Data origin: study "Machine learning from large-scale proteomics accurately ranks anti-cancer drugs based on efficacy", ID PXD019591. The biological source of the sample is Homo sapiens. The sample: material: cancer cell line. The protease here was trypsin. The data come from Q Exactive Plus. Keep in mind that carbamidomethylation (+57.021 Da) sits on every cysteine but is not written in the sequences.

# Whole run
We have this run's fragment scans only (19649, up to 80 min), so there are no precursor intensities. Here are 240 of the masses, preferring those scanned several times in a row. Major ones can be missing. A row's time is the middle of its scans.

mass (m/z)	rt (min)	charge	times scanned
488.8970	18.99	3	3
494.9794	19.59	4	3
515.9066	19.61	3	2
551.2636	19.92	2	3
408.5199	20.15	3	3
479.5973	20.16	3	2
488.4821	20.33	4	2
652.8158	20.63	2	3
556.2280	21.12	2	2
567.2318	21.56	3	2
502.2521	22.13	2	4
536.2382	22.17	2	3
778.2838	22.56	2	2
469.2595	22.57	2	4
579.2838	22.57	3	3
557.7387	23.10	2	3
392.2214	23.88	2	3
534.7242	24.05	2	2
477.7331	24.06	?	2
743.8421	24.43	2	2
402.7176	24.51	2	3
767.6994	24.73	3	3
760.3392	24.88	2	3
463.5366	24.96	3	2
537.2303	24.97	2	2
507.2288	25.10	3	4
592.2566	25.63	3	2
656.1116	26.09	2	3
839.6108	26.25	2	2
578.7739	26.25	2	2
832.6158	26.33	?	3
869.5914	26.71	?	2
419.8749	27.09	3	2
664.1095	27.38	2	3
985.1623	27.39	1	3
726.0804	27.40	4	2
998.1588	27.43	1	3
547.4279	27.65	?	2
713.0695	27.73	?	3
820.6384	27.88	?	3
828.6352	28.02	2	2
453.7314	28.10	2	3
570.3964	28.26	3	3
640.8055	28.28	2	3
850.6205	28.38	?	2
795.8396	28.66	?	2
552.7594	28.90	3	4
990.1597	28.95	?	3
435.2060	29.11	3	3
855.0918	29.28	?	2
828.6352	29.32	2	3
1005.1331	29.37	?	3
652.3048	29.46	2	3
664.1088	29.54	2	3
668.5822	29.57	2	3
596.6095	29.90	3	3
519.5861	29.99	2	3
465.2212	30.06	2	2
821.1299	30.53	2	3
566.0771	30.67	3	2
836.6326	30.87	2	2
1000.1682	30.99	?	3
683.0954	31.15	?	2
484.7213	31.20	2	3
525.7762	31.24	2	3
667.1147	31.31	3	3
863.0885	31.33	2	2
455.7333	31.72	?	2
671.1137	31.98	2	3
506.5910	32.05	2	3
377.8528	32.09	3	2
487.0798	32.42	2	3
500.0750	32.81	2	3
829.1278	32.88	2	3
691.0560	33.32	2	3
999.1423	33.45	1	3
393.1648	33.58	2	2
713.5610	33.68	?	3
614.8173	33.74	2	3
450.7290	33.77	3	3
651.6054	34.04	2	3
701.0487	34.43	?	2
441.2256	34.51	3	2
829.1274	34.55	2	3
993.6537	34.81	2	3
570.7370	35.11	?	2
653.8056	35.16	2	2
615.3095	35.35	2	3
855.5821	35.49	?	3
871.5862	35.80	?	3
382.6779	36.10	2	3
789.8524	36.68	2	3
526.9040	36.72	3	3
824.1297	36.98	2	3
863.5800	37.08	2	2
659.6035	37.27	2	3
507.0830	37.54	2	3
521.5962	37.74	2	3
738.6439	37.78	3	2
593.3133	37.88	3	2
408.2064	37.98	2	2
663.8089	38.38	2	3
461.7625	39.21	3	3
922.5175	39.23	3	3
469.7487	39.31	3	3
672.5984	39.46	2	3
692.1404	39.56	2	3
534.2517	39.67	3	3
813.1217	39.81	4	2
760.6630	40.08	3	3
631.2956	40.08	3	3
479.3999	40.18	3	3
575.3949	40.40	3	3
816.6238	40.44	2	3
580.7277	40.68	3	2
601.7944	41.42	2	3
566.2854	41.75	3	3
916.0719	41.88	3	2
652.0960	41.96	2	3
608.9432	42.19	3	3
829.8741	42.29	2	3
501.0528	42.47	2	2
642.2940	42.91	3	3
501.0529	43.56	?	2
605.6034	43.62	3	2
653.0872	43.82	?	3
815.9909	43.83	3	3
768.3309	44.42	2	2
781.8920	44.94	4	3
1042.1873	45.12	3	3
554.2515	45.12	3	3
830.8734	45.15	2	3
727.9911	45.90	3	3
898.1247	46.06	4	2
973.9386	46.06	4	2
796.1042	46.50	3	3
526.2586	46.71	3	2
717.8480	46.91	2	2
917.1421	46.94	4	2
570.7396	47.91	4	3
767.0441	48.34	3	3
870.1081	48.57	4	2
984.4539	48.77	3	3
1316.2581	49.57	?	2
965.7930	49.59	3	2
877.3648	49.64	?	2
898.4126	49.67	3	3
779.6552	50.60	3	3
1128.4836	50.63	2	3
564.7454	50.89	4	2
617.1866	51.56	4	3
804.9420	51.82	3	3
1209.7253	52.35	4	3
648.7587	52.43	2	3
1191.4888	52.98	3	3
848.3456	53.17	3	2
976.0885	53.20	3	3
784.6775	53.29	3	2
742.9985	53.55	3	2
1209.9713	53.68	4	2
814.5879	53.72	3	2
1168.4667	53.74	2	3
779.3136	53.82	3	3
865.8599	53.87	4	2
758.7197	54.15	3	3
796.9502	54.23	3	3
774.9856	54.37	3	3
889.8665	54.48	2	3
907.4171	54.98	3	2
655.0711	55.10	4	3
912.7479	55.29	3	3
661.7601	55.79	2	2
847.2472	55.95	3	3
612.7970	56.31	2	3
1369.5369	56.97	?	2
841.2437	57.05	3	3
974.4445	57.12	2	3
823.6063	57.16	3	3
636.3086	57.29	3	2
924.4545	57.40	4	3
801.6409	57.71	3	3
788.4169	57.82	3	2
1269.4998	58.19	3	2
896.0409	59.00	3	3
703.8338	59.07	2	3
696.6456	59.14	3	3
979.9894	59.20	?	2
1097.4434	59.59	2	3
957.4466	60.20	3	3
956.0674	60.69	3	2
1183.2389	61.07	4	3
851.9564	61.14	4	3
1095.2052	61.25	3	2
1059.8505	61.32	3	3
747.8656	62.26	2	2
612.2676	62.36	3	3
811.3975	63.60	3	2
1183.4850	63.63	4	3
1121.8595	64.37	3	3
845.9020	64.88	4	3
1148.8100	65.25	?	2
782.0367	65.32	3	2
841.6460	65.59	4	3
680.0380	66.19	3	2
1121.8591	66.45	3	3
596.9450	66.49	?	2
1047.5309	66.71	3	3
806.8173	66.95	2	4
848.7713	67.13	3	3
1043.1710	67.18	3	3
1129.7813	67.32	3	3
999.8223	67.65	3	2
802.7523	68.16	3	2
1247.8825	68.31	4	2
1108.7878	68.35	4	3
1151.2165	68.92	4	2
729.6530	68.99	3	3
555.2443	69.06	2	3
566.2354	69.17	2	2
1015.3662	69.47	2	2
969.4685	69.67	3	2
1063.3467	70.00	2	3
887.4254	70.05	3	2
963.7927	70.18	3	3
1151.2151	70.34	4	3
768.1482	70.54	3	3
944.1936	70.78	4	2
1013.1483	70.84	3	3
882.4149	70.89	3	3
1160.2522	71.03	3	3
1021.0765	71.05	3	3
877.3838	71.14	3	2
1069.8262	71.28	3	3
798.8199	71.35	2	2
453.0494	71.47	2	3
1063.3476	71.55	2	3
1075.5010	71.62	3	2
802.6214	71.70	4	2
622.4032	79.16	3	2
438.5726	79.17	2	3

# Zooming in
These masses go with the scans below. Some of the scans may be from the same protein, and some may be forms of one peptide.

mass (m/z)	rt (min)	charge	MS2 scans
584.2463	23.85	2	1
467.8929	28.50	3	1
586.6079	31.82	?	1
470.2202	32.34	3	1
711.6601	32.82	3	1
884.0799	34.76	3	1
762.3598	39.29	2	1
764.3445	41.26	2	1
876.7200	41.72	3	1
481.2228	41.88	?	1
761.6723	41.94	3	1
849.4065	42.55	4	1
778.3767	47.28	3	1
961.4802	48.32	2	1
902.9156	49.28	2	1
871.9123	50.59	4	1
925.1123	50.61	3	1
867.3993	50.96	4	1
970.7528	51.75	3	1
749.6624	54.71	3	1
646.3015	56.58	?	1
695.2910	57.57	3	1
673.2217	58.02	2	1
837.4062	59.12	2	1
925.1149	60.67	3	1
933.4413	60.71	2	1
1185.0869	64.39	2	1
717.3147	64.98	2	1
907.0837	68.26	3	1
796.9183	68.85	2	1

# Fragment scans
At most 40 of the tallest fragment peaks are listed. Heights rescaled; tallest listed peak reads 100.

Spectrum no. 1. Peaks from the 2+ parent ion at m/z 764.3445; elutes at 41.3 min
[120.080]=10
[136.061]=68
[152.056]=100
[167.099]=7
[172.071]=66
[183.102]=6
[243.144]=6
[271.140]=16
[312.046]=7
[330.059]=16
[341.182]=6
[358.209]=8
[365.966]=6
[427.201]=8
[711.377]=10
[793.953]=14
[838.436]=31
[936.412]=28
Matched peaks: {"358.209": "y3", "936.412": "y9", "172.071": "b2", "271.140": "b3", "341.182": "y3-NH3", "838.436": "y9-H3PO4", "243.144": "a3", "120.080": "imm. F"}
Top candidate: GNVFSSPTAAGT(ph)PNK - 0.70 / GNVFSSPT(ph)AAGTPNK - 0.15
Protein: Isoform 4 of Caldesmon (CALD1, Q05682-4) (or a close relative)

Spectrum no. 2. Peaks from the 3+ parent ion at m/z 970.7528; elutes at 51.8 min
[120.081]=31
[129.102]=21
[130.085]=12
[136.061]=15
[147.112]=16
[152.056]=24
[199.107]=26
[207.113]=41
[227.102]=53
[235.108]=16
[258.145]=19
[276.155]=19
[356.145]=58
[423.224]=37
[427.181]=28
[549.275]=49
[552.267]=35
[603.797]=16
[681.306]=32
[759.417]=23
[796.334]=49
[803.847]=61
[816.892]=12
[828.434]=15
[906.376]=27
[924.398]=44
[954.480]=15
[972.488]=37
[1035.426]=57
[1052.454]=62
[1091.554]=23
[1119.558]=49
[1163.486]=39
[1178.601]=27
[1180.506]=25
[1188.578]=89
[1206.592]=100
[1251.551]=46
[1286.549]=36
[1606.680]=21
Matched peaks: {"147.112": "y1", "276.155": "y2", "423.224": "y3", "552.267": "y4", "681.306": "y5", "796.334": "y6", "924.398": "y7", "1052.454": "y8", "1180.506": "y9", "1251.551": "y10", "1606.680": "y13", "803.847": "y13++", "235.108": "b2", "549.275": "b5", "759.417": "b7", "129.102": "y1-H2O", "130.085": "y1-NH3", "258.145": "y2-H2O", "906.376": "y7-H2O", "1035.426": "y8-NH3", "1163.486": "y9-NH3", "828.434": "b8-H3PO4", "972.488": "b10-H3PO4", "1119.558": "b11-H3PO4", "1206.592": "b12-H3PO4", "1286.549": "b12-H2O", "603.797": "b12-H3PO4++", "816.892": "b16-H3PO4++", "207.113": "a2", "199.107": "int(PE-CO)", "227.102": "int(PE)", "356.145": "int(PEE)", "427.181": "int(PEEA)", "120.081": "imm. F"}
Top candidate: SFGTRPLS(ph)SGFSPEEAQQQDEEFEK - 0.60 / SFGTRPLSS(ph)GFSPEEAQQQDEEFEK - 0.35
Protein: 182 kDa tankyrase-1-binding protein (TNKS1BP1, Q9C0C2)

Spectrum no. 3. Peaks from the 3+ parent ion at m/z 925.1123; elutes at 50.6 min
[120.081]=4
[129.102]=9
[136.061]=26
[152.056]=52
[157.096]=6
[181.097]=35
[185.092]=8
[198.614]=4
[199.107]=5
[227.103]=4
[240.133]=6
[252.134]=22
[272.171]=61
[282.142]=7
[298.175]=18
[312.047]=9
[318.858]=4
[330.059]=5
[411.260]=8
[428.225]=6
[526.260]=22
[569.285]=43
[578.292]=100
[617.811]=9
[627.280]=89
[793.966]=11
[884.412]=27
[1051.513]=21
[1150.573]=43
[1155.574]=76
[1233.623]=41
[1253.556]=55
Matched peaks: {"272.171": "y2", "1253.556": "y10", "627.280": "y10++", "185.092": "b2", "298.175": "b3", "411.260": "b4", "1051.513": "b11", "526.260": "b11++", "1150.573": "b12", "428.225": "y4-H3PO4", "1155.574": "y10-H3PO4", "578.292": "y10-H3PO4++", "1233.623": "b13-H2O", "617.811": "b13-NH3++", "157.096": "a2", "181.097": "int(TP-H2O)", "199.107": "int(TP)"}
Top candidate: SPLLSASHSGNVTPTAPPYLQESS(ph)PR - 0.80 / SPLLSASHSGNVTPTAPPYLQES(ph)SPR - 0.10
Protein: Type 2 phosphatidylinositol 4,5-bisphosphate 4-phosphatase (PIP4P2, Q8N4L2)

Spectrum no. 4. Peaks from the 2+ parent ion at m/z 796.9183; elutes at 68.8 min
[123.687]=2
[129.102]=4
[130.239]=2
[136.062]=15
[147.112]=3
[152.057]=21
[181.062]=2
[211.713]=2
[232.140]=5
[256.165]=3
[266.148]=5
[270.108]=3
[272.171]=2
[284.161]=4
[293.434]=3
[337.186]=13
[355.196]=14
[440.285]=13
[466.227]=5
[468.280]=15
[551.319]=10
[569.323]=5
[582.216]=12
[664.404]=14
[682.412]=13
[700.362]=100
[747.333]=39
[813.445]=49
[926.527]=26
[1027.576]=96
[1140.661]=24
Matched peaks: {"232.140": "y2", "700.362": "y6", "813.445": "y7", "926.527": "y8", "1027.576": "y9", "1140.661": "y10", "284.161": "b3-H3PO4", "355.196": "b4-H3PO4", "468.280": "b5-H3PO4", "569.323": "b6-H3PO4", "682.412": "b7-H3PO4"}
Top candidate: LS(ph)TAITLLPLEEGR - 0.65 / LST(ph)AITLLPLEEGR - 0.35
Protein: Pleckstrin homology-like domain family B member 1 (PHLDB1, Q86UU1)

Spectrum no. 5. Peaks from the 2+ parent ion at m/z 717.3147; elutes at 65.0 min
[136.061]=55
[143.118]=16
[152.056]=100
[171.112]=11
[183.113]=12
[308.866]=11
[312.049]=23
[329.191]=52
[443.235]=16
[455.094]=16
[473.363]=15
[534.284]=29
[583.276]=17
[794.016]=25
Matched peaks: {"329.191": "y3", "171.112": "b2", "443.235": "y9-H3PO4++", "583.276": "y11-H3PO4++", "143.118": "a2"}
Top candidate: AVLS(ph)PGSVFS(ph)PGR - 0.70 / AVLS(ph)PGS(ph)VFSPGR - 0.15
Protein: Inositol-trisphosphate 3-kinase B (ITPKB, P27987)

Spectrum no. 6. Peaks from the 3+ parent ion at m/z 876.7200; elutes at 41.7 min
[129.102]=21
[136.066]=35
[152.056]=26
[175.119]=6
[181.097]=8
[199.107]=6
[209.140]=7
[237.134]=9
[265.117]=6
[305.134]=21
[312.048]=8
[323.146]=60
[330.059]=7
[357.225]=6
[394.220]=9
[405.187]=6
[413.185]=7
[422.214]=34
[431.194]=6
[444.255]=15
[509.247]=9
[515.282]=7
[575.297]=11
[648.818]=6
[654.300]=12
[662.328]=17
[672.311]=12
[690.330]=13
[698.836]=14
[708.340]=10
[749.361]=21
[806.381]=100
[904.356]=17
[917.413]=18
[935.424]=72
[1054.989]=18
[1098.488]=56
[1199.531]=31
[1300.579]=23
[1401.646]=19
Matched peaks: {"175.119": "y1", "904.356": "y8", "323.146": "b3", "422.214": "b4", "509.247": "b5", "672.311": "b6", "357.225": "y3-H3PO4", "444.255": "y4-H3PO4", "575.297": "y5-H3PO4", "662.328": "y6-H3PO4", "749.361": "y7-H3PO4", "806.381": "y8-H3PO4", "935.424": "y9-H3PO4", "1098.488": "y10-H3PO4", "1199.531": "y11-H3PO4", "1300.579": "y12-H3PO4", "1054.989": "y19-H3PO4++", "305.134": "b3-H2O", "405.187": "b4-NH3", "654.300": "b6-H2O", "708.340": "b13-NH3++", "394.220": "a4", "181.097": "int(PT-H2O)", "199.107": "int(PT)", "209.140": "int(HV-CO)", "237.134": "int(HV)", "265.117": "int(TY)", "431.194": "int(PTMT)"}
Top candidate: ANHVSYKPTMTTTYEGSSMSLS(ph)R - 0.85 / ANHVSYKPTMTTTYEGSSMS(ph)LSR - 0.15
Protein: Protein bicaudal C homolog 1 (BICC1, Q9H694)

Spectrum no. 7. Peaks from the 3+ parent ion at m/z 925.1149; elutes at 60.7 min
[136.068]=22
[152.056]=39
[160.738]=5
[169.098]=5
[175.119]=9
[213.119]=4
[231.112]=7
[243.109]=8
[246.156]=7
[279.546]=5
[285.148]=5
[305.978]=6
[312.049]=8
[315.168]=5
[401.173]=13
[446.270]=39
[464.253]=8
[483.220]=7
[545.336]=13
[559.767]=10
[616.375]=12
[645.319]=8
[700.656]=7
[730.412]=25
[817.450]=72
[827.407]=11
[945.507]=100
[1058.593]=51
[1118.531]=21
Matched peaks: {"175.119": "y1", "246.156": "y2", "446.270": "y4", "545.336": "y5", "616.375": "y6", "730.412": "y7", "817.450": "y8", "945.507": "y9", "1058.593": "y10", "401.173": "b3", "464.253": "y9-H2O++", "827.407": "b7-H3PO4", "1118.531": "b9-H3PO4", "559.767": "b9-H3PO4++", "243.109": "int(NQ)"}
Top candidate: EDRPIS(ph)FYQLGSNQLQSNAVSLAR - 0.90 / EDRPISFYQLGS(ph)NQLQSNAVSLAR - 0.10
Protein: Arf-GAP with SH3 domain, ANK repeat and PH domain-containing protein 2 (ASAP2, O43150)

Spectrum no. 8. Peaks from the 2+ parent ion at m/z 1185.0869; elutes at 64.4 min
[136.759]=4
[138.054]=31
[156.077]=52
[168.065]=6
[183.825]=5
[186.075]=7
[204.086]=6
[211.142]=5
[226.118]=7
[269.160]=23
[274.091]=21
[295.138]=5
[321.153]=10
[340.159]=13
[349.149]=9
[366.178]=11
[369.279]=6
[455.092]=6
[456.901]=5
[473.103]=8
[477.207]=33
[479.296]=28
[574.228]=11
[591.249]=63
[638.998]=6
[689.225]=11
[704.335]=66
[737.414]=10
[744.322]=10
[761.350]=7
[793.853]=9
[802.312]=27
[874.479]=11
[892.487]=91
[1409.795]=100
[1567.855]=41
Matched peaks: -
Top candidate: no reliable match

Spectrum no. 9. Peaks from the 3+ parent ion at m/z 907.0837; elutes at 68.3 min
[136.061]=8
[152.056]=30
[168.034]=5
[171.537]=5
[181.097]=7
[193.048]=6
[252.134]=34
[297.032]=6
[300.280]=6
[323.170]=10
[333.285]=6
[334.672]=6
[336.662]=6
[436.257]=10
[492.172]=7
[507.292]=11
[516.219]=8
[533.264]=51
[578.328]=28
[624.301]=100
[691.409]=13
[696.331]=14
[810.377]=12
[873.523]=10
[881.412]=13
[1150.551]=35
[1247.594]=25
Matched peaks: {"533.264": "y5", "696.331": "y6", "810.377": "y7", "881.412": "y8", "1150.551": "y11", "1247.594": "y12", "624.301": "y12++", "181.097": "b2-H3PO4", "252.134": "b3-H3PO4", "323.170": "b4-H3PO4", "436.257": "b5-H3PO4", "516.219": "b5-H2O", "507.292": "b6-H3PO4", "578.328": "b7-H3PO4", "691.409": "b8-H3PO4"}
Top candidate: T(ph)PAALAALSLTGS(ph)GTPPTAANYPSSSR - 0.30 / T(ph)PAALAALS(ph)LTGSGTPPTAANYPSSSR - 0.25 / T(ph)PAALAALSLT(ph)GSGTPPTAANYPSSSR - 0.20 / T(ph)PAALAALSLTGSGT(ph)PPTAANYPSSSR - 0.20
Protein: Serine/arginine repetitive matrix protein 2 (SRRM2, Q9UQ35)

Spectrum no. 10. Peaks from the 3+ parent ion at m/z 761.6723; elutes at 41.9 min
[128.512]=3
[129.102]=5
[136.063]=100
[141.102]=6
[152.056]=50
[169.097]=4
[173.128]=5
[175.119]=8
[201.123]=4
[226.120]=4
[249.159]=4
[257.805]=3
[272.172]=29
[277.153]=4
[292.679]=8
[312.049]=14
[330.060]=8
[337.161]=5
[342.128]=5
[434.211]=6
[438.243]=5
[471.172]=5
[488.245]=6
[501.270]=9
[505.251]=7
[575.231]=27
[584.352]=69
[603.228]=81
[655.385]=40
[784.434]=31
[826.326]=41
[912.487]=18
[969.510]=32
Matched peaks: {"175.119": "y1", "584.352": "y6", "292.679": "y6++", "655.385": "y7", "784.434": "y8", "912.487": "y10", "969.510": "y11", "603.228": "b5", "337.161": "b3-H3PO4", "434.211": "b4-H3PO4", "505.251": "b5-H3PO4", "342.128": "b6-NH3++", "826.326": "b8-H2O", "575.231": "a5", "141.102": "int(PA-CO)", "169.097": "int(PA)", "226.120": "int(APG)", "471.172": "int(PDEE)"}
Top candidate: (pyro)-QRS(ph)PAPGSPDEEGGAEAPAAGIR - 0.90
Protein: Synemin (SYNM, O15061)

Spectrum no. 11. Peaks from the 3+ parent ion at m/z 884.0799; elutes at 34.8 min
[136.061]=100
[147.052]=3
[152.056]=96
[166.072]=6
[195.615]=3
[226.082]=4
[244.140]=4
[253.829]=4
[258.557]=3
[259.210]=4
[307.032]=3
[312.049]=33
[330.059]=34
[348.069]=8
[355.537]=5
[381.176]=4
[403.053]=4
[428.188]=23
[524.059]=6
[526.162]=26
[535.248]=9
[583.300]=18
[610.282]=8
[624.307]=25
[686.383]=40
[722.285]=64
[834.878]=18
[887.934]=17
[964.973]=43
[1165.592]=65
Matched peaks: {"686.383": "y7", "1165.592": "y12", "583.300": "y12++", "887.934": "y18++", "964.973": "y20++", "244.140": "b2", "526.162": "b4", "722.285": "b6", "428.188": "b4-H3PO4", "624.307": "b6-H3PO4", "381.176": "int(PPAD)", "535.248": "int(PGPPAD)", "610.282": "int(PPADTQ)"}
Top candidate: RSS(ph)DPVPGPPADTQPSASHPGGQSLK - 0.40 / RS(ph)SDPVPGPPADTQPSASHPGGQSLK - 0.15
Protein: Partitioning defective 3 homolog B (PARD3B, Q8TEW8), if the peptide is right

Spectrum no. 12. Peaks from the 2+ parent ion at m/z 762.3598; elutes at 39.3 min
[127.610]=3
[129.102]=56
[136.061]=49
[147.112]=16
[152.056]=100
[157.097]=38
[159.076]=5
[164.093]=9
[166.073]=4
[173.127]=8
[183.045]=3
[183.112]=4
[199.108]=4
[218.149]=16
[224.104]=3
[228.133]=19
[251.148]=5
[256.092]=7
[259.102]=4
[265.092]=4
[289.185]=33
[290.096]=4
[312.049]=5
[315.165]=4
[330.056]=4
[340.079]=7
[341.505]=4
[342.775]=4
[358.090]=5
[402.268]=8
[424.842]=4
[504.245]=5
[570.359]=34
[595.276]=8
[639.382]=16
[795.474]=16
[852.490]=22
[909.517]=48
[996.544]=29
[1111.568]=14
Matched peaks: {"147.112": "y1", "218.149": "y2", "289.185": "y3", "402.268": "y4", "570.359": "y6", "504.245": "y11++", "157.097": "b2", "228.133": "b3", "315.165": "b4", "639.382": "y7-H3PO4", "795.474": "y9-H3PO4", "852.490": "y10-H3PO4", "909.517": "y11-H3PO4", "996.544": "y12-H3PO4", "1111.568": "y13-H3PO4", "129.102": "a2", "159.076": "int(AS)", "259.102": "int(SGGG)", "290.096": "int(SDS)"}
Top candidate: GVASDSGGGVS(ph)PALAAK - 0.99
Protein: Formin-2 (FMN2, Q9NZ56)

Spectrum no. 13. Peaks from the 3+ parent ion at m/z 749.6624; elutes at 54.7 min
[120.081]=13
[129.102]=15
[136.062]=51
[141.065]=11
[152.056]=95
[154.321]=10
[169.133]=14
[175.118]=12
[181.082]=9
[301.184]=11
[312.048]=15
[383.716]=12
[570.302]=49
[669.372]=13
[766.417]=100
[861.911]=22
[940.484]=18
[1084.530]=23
Matched peaks: {"175.118": "y1", "570.302": "y4", "669.372": "y5", "766.417": "y6", "383.716": "y6++", "940.484": "y8", "1084.530": "y10", "141.065": "b2-H2O", "120.081": "imm. F"}
Top candidate: GTEAS(ph)PPQNNSGSSSPVFTFR - 0.60 / GT(ph)EASPPQNNSGSSSPVFTFR - 0.15 / GTEASPPQNNS(ph)GSSSPVFTFR - 0.10
Protein: Calmodulin-regulated spectrin-associated protein 3 (CAMSAP3, Q9P1Y5)

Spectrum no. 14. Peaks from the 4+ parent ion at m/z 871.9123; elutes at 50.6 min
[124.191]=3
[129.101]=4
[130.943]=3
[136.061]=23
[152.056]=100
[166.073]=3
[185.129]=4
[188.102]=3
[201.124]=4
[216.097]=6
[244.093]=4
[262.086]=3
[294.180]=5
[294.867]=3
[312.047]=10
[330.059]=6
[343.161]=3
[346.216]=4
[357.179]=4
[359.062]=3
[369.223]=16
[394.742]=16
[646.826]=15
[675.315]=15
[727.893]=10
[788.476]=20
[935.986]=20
Matched peaks: {"369.223": "y3", "346.216": "y6++", "788.476": "y7", "394.742": "y7++", "185.129": "b2", "357.179": "b4", "727.893": "y13-H3PO4++", "935.986": "y17-H3PO4++", "244.093": "int(ADG)", "343.161": "int(VNE)"}
Top candidate: IADGVNEINTENM(ox)VSSIEPEKQDS(ph)PPPKPPR - 0.55
Protein: Tyrosine-protein phosphatase non-receptor type 12 (PTPN12, Q05209), if the peptide is right

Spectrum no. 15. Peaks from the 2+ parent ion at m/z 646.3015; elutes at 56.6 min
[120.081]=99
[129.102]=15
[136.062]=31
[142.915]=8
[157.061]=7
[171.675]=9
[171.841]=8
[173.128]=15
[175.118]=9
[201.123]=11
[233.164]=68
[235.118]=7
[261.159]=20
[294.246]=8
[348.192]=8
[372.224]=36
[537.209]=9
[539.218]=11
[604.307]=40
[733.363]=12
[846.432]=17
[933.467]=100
Matched peaks: {"372.224": "y4", "539.218": "y5", "261.159": "b2", "348.192": "b3", "129.102": "y1-H2O", "604.307": "y6-H3PO4", "733.363": "y7-H3PO4", "846.432": "y8-H3PO4", "933.467": "y9-H3PO4", "233.164": "a2", "173.128": "int(LS-CO)", "201.123": "int(LS)", "120.081": "imm. F"}
Top candidate: FLSLEYS(ph)PAGK - 0.99
Protein: Rho GTPase-activating protein 39 (ARHGAP39, Q9C0H5)

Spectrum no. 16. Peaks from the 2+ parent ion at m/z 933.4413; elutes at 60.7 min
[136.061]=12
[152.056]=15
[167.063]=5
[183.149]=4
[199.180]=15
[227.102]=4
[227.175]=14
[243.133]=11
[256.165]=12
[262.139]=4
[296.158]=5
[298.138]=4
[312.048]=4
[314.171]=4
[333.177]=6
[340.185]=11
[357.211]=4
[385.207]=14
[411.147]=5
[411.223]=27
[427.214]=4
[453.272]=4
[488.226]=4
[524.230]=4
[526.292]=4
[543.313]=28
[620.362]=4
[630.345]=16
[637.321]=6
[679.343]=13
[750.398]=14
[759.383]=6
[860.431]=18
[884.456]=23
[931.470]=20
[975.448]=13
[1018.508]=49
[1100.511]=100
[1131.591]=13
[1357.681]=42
Matched peaks: {"262.139": "y2", "333.177": "y3", "543.313": "y5", "630.345": "y6", "759.383": "y7", "860.431": "y8", "931.470": "y9", "1018.508": "y10", "1131.591": "y11", "1357.681": "y13", "679.343": "y13++", "227.175": "b2", "526.292": "y5-NH3", "411.223": "b4-H3PO4", "637.321": "b6-H3PO4", "750.398": "b7-H3PO4", "199.180": "a2", "884.456": "parent-H3PO4++", "227.102": "int(PE)", "243.133": "int(EL)", "340.185": "int(PEL)", "427.214": "int(PELS)"}
Top candidate: LLS(ph)DPELSATESPLADK - 0.99
Protein: Protein bicaudal C homolog 1 (BICC1, Q9H694)

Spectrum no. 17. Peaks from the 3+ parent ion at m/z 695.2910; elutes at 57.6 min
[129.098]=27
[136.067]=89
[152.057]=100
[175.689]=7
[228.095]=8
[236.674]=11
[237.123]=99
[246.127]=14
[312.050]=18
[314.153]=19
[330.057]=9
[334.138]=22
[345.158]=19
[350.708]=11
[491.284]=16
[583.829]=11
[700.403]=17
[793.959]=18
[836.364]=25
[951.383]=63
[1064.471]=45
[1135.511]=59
Matched peaks: {"491.284": "y4", "836.364": "y7", "951.383": "y8", "1064.471": "y9", "1135.511": "y10", "334.138": "b3-H3PO4", "237.123": "a2", "345.158": "int(CLA)"}
Top candidate: TYS(ph)MICLAIDDDDKTDK - 0.65 / T(ph)YSMICLAIDDDDKTDK - 0.25
Protein: Rhophilin-2 (RHPN2, Q8IUC4)

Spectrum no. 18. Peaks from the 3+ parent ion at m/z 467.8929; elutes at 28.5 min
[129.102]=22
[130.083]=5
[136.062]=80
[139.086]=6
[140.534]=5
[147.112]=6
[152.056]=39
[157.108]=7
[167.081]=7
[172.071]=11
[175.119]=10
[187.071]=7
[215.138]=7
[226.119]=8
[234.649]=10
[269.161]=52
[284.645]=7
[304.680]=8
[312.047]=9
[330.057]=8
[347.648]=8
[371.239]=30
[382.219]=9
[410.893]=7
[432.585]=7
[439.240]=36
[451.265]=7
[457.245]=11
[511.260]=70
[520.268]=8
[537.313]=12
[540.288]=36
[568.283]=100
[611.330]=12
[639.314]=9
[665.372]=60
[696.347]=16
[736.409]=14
Matched peaks: {"175.119": "y1", "371.239": "y3", "234.649": "y4++", "382.219": "b4", "439.240": "b5", "568.283": "b6", "284.645": "b6++", "639.314": "b7", "696.347": "b8", "157.108": "y1-H2O", "451.265": "y4-NH3", "537.313": "y5-H3PO4", "269.161": "y5-H3PO4++", "304.680": "y6-H3PO4++", "665.372": "y7-H3PO4", "736.409": "y8-H3PO4", "540.288": "a6", "187.071": "int(GE)", "226.119": "int(GPA)"}
Top candidate: RGPAGEAGAS(ph)PPVR - 0.99
Protein: Beta-2-syntrophin (SNTB2, Q13425)

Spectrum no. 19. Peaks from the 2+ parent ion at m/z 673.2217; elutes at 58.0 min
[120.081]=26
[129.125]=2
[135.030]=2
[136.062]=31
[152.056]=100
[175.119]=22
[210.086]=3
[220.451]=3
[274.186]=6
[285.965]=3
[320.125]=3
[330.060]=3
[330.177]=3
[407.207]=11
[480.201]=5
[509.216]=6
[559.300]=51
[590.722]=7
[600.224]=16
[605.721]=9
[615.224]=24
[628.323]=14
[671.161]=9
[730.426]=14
Matched peaks: -
Top candidate: unidentified

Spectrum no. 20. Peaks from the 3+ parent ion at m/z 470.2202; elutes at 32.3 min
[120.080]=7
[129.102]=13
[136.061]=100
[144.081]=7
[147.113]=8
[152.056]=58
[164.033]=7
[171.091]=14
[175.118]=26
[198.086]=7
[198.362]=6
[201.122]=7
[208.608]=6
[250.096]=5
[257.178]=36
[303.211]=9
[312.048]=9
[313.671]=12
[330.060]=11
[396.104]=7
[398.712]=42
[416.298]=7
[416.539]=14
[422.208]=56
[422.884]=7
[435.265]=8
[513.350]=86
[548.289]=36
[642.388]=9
Matched peaks: {"175.118": "y1", "303.211": "y2", "416.298": "y3", "513.350": "y4", "257.178": "y4++", "642.388": "y5", "435.265": "y7++", "548.289": "y9-H2O++", "198.086": "b2-H3PO4"}
Top candidate: S(ph)QEDLNEPIKR - 0.99
Protein: CLIP-associating protein 1 (CLASP1, Q7Z460)

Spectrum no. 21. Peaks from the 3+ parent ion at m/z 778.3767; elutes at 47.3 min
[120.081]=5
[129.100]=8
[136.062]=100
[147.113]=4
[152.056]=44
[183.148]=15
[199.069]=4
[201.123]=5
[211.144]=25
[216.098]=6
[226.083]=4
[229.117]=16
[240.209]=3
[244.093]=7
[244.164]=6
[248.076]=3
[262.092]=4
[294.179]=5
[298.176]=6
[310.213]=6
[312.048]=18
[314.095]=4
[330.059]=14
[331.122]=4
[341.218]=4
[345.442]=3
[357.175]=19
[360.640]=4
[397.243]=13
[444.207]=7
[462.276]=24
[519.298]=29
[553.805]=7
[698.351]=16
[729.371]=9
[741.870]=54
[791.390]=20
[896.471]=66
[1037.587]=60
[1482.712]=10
Matched peaks: {"147.113": "y1", "294.179": "y2", "462.276": "y4", "1037.587": "y9", "519.298": "y9++", "229.117": "b2", "357.175": "b3", "444.207": "b4", "553.805": "y10-H3PO4++", "698.351": "y13-H3PO4++", "1482.712": "y14-H3PO4", "741.870": "y14-H3PO4++", "896.471": "y17-H3PO4++", "201.123": "a2", "183.148": "int(PL-CO)", "211.144": "int(PL)", "216.098": "int(QS)", "244.093": "int(DQ)", "298.176": "int(SPL)", "310.213": "int(PLV)", "331.122": "int(DQS)", "397.243": "int(SPLV)", "120.081": "imm. F"}
Top candidate: LDQSPLVSSSDS(ph)PPRPQPAFK - 0.95
Protein: Reticulon-4 (RTN4, Q9NQC3)

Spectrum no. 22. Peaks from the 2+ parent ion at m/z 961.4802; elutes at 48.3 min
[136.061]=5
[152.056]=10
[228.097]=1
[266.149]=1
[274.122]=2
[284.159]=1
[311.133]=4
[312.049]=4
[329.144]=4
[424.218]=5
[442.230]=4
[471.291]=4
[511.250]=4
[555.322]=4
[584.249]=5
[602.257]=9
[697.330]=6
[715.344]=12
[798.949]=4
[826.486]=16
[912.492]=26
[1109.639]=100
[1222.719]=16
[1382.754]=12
Matched peaks: {"471.291": "y4", "826.486": "y8", "1109.639": "y11", "555.322": "y11++", "1222.719": "y12", "1382.754": "y13", "798.949": "y15++", "228.097": "b3-H3PO4", "329.144": "b4-H3PO4", "442.230": "b5-H3PO4", "602.257": "b6-H3PO4", "715.344": "b7-H3PO4", "912.492": "parent-H3PO4++", "266.149": "int(PSV-H2O)", "274.122": "int(LC)", "284.159": "int(PSV)"}
Top candidate: SAS(ph)TLCLPSVGAARPQVK - 0.50 / S(ph)ASTLCLPSVGAARPQVK - 0.35
Protein: Rhophilin-2 (RHPN2, Q8IUC4) (or a close relative)

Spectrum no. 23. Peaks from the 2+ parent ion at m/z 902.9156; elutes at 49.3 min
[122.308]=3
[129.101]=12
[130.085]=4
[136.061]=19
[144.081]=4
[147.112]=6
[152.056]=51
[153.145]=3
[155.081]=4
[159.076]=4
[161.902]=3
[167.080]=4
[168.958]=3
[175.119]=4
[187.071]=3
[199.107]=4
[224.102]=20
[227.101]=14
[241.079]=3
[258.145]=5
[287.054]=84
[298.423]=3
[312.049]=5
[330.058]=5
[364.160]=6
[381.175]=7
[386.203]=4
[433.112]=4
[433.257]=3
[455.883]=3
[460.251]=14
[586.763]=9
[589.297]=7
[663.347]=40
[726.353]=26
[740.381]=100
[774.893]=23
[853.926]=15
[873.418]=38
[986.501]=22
Matched peaks: {"147.112": "y1", "460.251": "y4", "589.297": "y5", "726.353": "y6", "873.418": "y7", "986.501": "y8", "663.347": "y11++", "740.381": "y13++", "159.076": "b2", "129.101": "y1-H2O", "130.085": "y1-NH3", "258.145": "y2-NH3", "386.203": "y3-NH3", "774.893": "y14-H3PO4++", "853.926": "parent-H3PO4++", "155.081": "int(PG)", "187.071": "int(EG)", "199.107": "int(PE-CO)", "227.101": "int(PE)", "381.175": "int(PGPE)"}
Top candidate: TGS(ph)PGPELLFHEGQQK - 0.99
Protein: Zinc finger MYM-type protein 3 (ZMYM3, Q14202)

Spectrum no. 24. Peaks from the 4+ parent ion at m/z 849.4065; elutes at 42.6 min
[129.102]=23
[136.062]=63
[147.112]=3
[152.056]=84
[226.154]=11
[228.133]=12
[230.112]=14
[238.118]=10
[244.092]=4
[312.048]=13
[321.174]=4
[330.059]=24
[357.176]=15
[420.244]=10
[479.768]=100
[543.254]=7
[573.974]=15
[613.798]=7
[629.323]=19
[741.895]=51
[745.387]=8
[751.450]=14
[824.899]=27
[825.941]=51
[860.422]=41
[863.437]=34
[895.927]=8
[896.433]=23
Matched peaks: {"147.112": "y1", "321.174": "y3", "420.244": "y4", "479.768": "y9++", "629.323": "y12++", "741.895": "y14++", "825.941": "y16++", "228.133": "b2", "357.176": "b3", "543.254": "b4", "129.102": "y1-H2O", "226.154": "int(PK)", "244.092": "int(NE)"}
Top candidate: INEWLTKT(ph)PDGNKS(ph)PAPKPSDLRPGDVSSK - 0.65 / INEWLT(ph)KTPDGNKS(ph)PAPKPSDLRPGDVSSK - 0.15 / INEWLT(ph)KT(ph)PDGNKSPAPKPSDLRPGDVSSK - 0.10
Protein: Isoform 4 of Caldesmon (CALD1, Q05682-4) (or a close relative)

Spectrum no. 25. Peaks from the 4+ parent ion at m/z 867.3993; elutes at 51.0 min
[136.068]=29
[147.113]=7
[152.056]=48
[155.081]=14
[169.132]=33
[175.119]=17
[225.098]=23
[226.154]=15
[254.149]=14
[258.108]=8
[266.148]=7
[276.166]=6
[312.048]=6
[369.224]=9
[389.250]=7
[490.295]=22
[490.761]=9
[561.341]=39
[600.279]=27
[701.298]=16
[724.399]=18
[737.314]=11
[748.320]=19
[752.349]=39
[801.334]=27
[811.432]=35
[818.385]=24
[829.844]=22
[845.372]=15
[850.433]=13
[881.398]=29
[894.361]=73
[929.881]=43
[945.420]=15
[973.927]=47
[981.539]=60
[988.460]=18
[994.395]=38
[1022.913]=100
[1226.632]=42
Matched peaks: {"175.119": "y1", "276.166": "y2", "389.250": "y3", "490.295": "y4", "561.341": "y5", "724.399": "y6", "811.432": "y7", "981.539": "y9", "1226.632": "y12", "225.098": "b2", "701.298": "b13++", "801.334": "b15++", "829.844": "b16++", "894.361": "b17++", "929.881": "b18++", "994.395": "b19++", "1022.913": "b20++", "850.433": "y8-H2O", "752.349": "b15-H3PO4++", "845.372": "b17-H3PO4++", "945.420": "b19-H3PO4++", "973.927": "b20-H3PO4++", "155.081": "int(PG)", "254.149": "int(GPV)", "258.108": "int(AEG)"}
Top candidate: SHSLSRPGPT(ph)EGDAEGEAEGPVGSTLGSYATLTR - 0.60 / SHS(ph)LSRPGPTEGDAEGEAEGPVGSTLGSYATLTR - 0.20 / SHSLS(ph)RPGPTEGDAEGEAEGPVGSTLGSYATLTR - 0.15
Protein: Caskin-2 (CASKIN2, Q8WXE0)

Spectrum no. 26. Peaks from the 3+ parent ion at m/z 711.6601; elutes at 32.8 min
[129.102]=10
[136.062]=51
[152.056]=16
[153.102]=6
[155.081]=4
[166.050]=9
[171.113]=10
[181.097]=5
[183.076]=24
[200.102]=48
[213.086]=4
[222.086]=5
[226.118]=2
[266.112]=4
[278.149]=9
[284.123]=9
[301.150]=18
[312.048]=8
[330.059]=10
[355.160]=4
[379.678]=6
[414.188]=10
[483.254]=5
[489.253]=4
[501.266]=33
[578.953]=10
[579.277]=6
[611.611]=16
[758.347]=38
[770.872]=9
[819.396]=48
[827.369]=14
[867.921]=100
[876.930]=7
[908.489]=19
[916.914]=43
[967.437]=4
Matched peaks: {"501.266": "y4", "758.347": "y6", "379.678": "y6++", "916.914": "y17++", "611.611": "y17+++", "967.437": "y18++", "200.102": "b2", "301.150": "b3", "129.102": "y1-H2O", "483.254": "y4-H2O", "827.369": "y7-H3PO4", "414.188": "y7-H3PO4++", "770.872": "y15-H3PO4++", "819.396": "y16-H3PO4++", "867.921": "y17-H3PO4++", "183.076": "b2-NH3", "284.123": "b3-NH3", "155.081": "int(PG)", "226.118": "int(PQ)", "355.160": "int(PQE)"}
Top candidate: AQTPPGPSLSGSKS(ph)PCPQEK - 0.80
Protein: Serine/arginine repetitive matrix protein 2 (SRRM2, Q9UQ35), if the peptide is right

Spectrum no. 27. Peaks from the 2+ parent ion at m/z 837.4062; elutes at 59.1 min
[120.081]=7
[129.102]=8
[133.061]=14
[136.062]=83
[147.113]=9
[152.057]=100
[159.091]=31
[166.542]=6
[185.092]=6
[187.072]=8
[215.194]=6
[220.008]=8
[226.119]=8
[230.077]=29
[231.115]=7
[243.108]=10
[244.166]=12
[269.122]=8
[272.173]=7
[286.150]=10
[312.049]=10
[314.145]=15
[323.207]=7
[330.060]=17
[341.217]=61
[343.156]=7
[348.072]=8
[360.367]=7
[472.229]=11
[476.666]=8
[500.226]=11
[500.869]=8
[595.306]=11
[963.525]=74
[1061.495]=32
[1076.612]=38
Matched peaks: {"147.113": "y1", "244.166": "y2", "341.217": "y3", "1061.495": "y11", "243.108": "b4", "314.145": "b5", "500.226": "b6", "129.102": "y1-H2O", "323.207": "y3-H2O", "963.525": "y11-H3PO4", "1076.612": "y12-H3PO4", "595.306": "b7-H2O", "286.150": "a5", "472.229": "a6", "226.119": "int(GPA)", "159.091": "imm. W"}
Top candidate: GGAGAWLGGPAASLS(ph)PPK - 0.75 / GGAGAWLGGPAAS(ph)LSPPK - 0.10
Protein: snRNA-activating protein complex subunit 4 (SNAPC4, Q5SXM2)

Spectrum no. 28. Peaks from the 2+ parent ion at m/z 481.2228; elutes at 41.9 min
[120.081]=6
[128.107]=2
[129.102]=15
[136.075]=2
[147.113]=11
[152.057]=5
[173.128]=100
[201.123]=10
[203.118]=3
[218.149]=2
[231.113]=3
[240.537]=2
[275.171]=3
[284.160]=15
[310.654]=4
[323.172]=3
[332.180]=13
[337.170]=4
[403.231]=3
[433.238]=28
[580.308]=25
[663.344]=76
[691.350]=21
Matched peaks: {"147.113": "y1", "218.149": "y2", "275.171": "y3", "433.238": "y5", "580.308": "y6", "201.123": "b2", "129.102": "y1-H2O", "663.344": "y7-H3PO4", "284.160": "b3-H3PO4", "173.128": "a2", "120.081": "imm. F"}
Top candidate: SLT(ph)FTGGAK - 0.99
Protein: Ras association domain-containing protein 8 (RASSF8, Q8NHQ8)

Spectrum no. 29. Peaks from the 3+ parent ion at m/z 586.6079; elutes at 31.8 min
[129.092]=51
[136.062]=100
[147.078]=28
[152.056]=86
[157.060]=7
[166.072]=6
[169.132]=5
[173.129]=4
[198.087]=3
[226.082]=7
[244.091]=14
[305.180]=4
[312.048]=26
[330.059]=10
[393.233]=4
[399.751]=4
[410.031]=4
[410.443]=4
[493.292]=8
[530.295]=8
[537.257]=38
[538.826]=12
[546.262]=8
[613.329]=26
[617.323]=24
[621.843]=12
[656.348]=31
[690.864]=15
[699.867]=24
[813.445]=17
Matched peaks: {"305.180": "y3", "393.233": "y7++", "493.292": "y9++", "621.843": "y11++", "613.329": "y11-NH3++", "656.348": "y12-H3PO4++", "699.867": "y13-H3PO4++", "157.060": "b2-H2O", "244.091": "b3-H2O", "147.078": "a2"}
Top candidate: SSSSS(ph)QESLNRPLSAK - 0.55 / SS(ph)SSSQESLNRPLSAK - 0.15 / S(ph)SSSSQESLNRPLSAK - 0.10 / SSSS(ph)SQESLNRPLSAK - 0.05
Protein: CLIP-associating protein 1 (CLASP1, Q7Z460)

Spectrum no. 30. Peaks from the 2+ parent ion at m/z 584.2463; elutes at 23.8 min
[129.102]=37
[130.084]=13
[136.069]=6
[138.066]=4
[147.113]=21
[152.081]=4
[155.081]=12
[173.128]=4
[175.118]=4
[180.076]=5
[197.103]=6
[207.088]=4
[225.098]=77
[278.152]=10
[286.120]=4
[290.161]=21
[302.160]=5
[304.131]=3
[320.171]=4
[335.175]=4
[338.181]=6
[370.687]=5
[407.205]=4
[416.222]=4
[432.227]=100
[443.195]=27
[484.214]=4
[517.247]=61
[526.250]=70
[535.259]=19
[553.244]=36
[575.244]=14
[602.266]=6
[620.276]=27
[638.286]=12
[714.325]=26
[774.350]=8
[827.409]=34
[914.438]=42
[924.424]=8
Matched peaks: {"147.113": "y1", "278.152": "y2", "335.175": "y3", "432.227": "y4", "225.098": "b2", "338.181": "b3", "129.102": "y1-H2O", "130.084": "y1-NH3", "207.088": "b2-H2O", "320.171": "b3-H2O", "407.205": "b4-H3PO4", "638.286": "b7-H3PO4", "197.103": "a2", "535.259": "parent-H3PO4++", "575.244": "parent-H2O++", "286.120": "int(PGM)"}
Top candidate: HSLS(ph)GSSPGMK - 0.60 / HSLSGSS(ph)PGMK - 0.25 / HSLSGS(ph)SPGMK - 0.10
Protein: Serine/arginine repetitive matrix protein 2 (SRRM2, Q9UQ35)

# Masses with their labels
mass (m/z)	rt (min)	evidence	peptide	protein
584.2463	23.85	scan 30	HSLS(ph)GSSPGMK (site uncertain)	SRRM2
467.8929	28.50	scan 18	RGPAGEAGAS(ph)PPVR	SNTB2
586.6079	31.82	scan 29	SSSSS(ph)QESLNRPLSAK (site uncertain)	CLASP1
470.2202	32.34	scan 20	S(ph)QEDLNEPIKR	CLASP1
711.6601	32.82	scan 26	AQTPPGPSLSGSKS(ph)PCPQEK (uncertain)	SRRM2, if the peptide is right
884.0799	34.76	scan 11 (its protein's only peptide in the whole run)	RSS(ph)DPVPGPPADTQPSASHPGGQSLK (only a guess)	PARD3B, if the peptide is right (rests on one peptide)
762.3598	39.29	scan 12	GVASDSGGGVS(ph)PALAAK	FMN2
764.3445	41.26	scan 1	GNVFSSPTAAGT(ph)PNK (site uncertain)	CALD1 (or a close relative)
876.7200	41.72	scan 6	ANHVSYKPTMTTTYEGSSMSLS(ph)R (site uncertain)	BICC1
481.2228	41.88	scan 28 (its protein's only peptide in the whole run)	SLT(ph)FTGGAK	RASSF8 (rests on one peptide)
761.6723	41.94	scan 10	(pyro)-QRS(ph)PAPGSPDEEGGAEAPAAGIR	SYNM
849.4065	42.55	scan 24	INEWLTKT(ph)PDGNKS(ph)PAPKPSDLRPGDVSSK (site uncertain)	CALD1 (or a close relative)
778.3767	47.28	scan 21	LDQSPLVSSSDS(ph)PPRPQPAFK	RTN4
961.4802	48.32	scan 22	SAS(ph)TLCLPSVGAARPQVK (site uncertain)	RHPN2 (or a close relative)
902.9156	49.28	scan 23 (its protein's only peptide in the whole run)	TGS(ph)PGPELLFHEGQQK	ZMYM3 (rests on one peptide)
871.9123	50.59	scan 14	IADGVNEINTENM(ox)VSSIEPEKQDS(ph)PPPKPPR (uncertain)	PTPN12, if the peptide is right
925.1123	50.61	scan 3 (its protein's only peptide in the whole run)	SPLLSASHSGNVTPTAPPYLQESS(ph)PR (site uncertain)	PIP4P2 (rests on one peptide)
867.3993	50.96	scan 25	SHSLSRPGPT(ph)EGDAEGEAEGPVGSTLGSYATLTR (site uncertain)	CASKIN2
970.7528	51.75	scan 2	SFGTRPLS(ph)SGFSPEEAQQQDEEFEK (site uncertain)	TNKS1BP1
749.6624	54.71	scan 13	GTEAS(ph)PPQNNSGSSSPVFTFR (site uncertain)	CAMSAP3
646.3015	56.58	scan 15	FLSLEYS(ph)PAGK	ARHGAP39
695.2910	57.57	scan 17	TYS(ph)MICLAIDDDDKTDK (site uncertain)	RHPN2
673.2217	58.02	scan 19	no label	-
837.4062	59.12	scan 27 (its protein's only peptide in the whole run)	GGAGAWLGGPAASLS(ph)PPK (site uncertain)	SNAPC4 (rests on one peptide)
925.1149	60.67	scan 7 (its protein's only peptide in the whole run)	EDRPIS(ph)FYQLGSNQLQSNAVSLAR (site uncertain)	ASAP2 (rests on one peptide)
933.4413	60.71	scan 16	LLS(ph)DPELSATESPLADK	BICC1
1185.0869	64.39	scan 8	no label	-
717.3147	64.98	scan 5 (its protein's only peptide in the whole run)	AVLS(ph)PGSVFS(ph)PGR (site uncertain)	ITPKB (rests on one peptide)
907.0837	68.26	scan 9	T(ph)PAALAALSLTGS(ph)GTPPTAANYPSSSR (site uncertain)	SRRM2
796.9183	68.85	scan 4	LS(ph)TAITLLPLEEGR (site uncertain)	PHLDB1

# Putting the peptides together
- Scans 1 and 24: 2 peptides of Isoform 4 of Caldesmon (CALD1, Q05682-4). These scans cover residues 464-478 and 491-520 of its 538 residues. Each could also come from a close relative.
- Scans 6 and 16: 2 peptides of Protein bicaudal C homolog 1 (BICC1, Q9H694). These scans cover residues 677-693 and 778-800 of its 974 residues.
- Scans 9 and 30: 2 peptides of Serine/arginine repetitive matrix protein 2 (SRRM2, Q9UQ35). These scans cover residues 1457-1467 and 2302-2328 of its 2752 residues. Scan 26 may belong here too.
- Scans 17 and 22: 2 peptides of Rhophilin-2 (RHPN2, Q8IUC4). These scans cover residues 614-630 and 652-669 of its 686 residues. 1 of the peptides could also come from a close relative.
- Scans 20 and 29: 2 peptides of CLIP-associating protein 1 (CLASP1, Q7Z460). These scans cover residues 555-570 and 1196-1206 of its 1538 residues.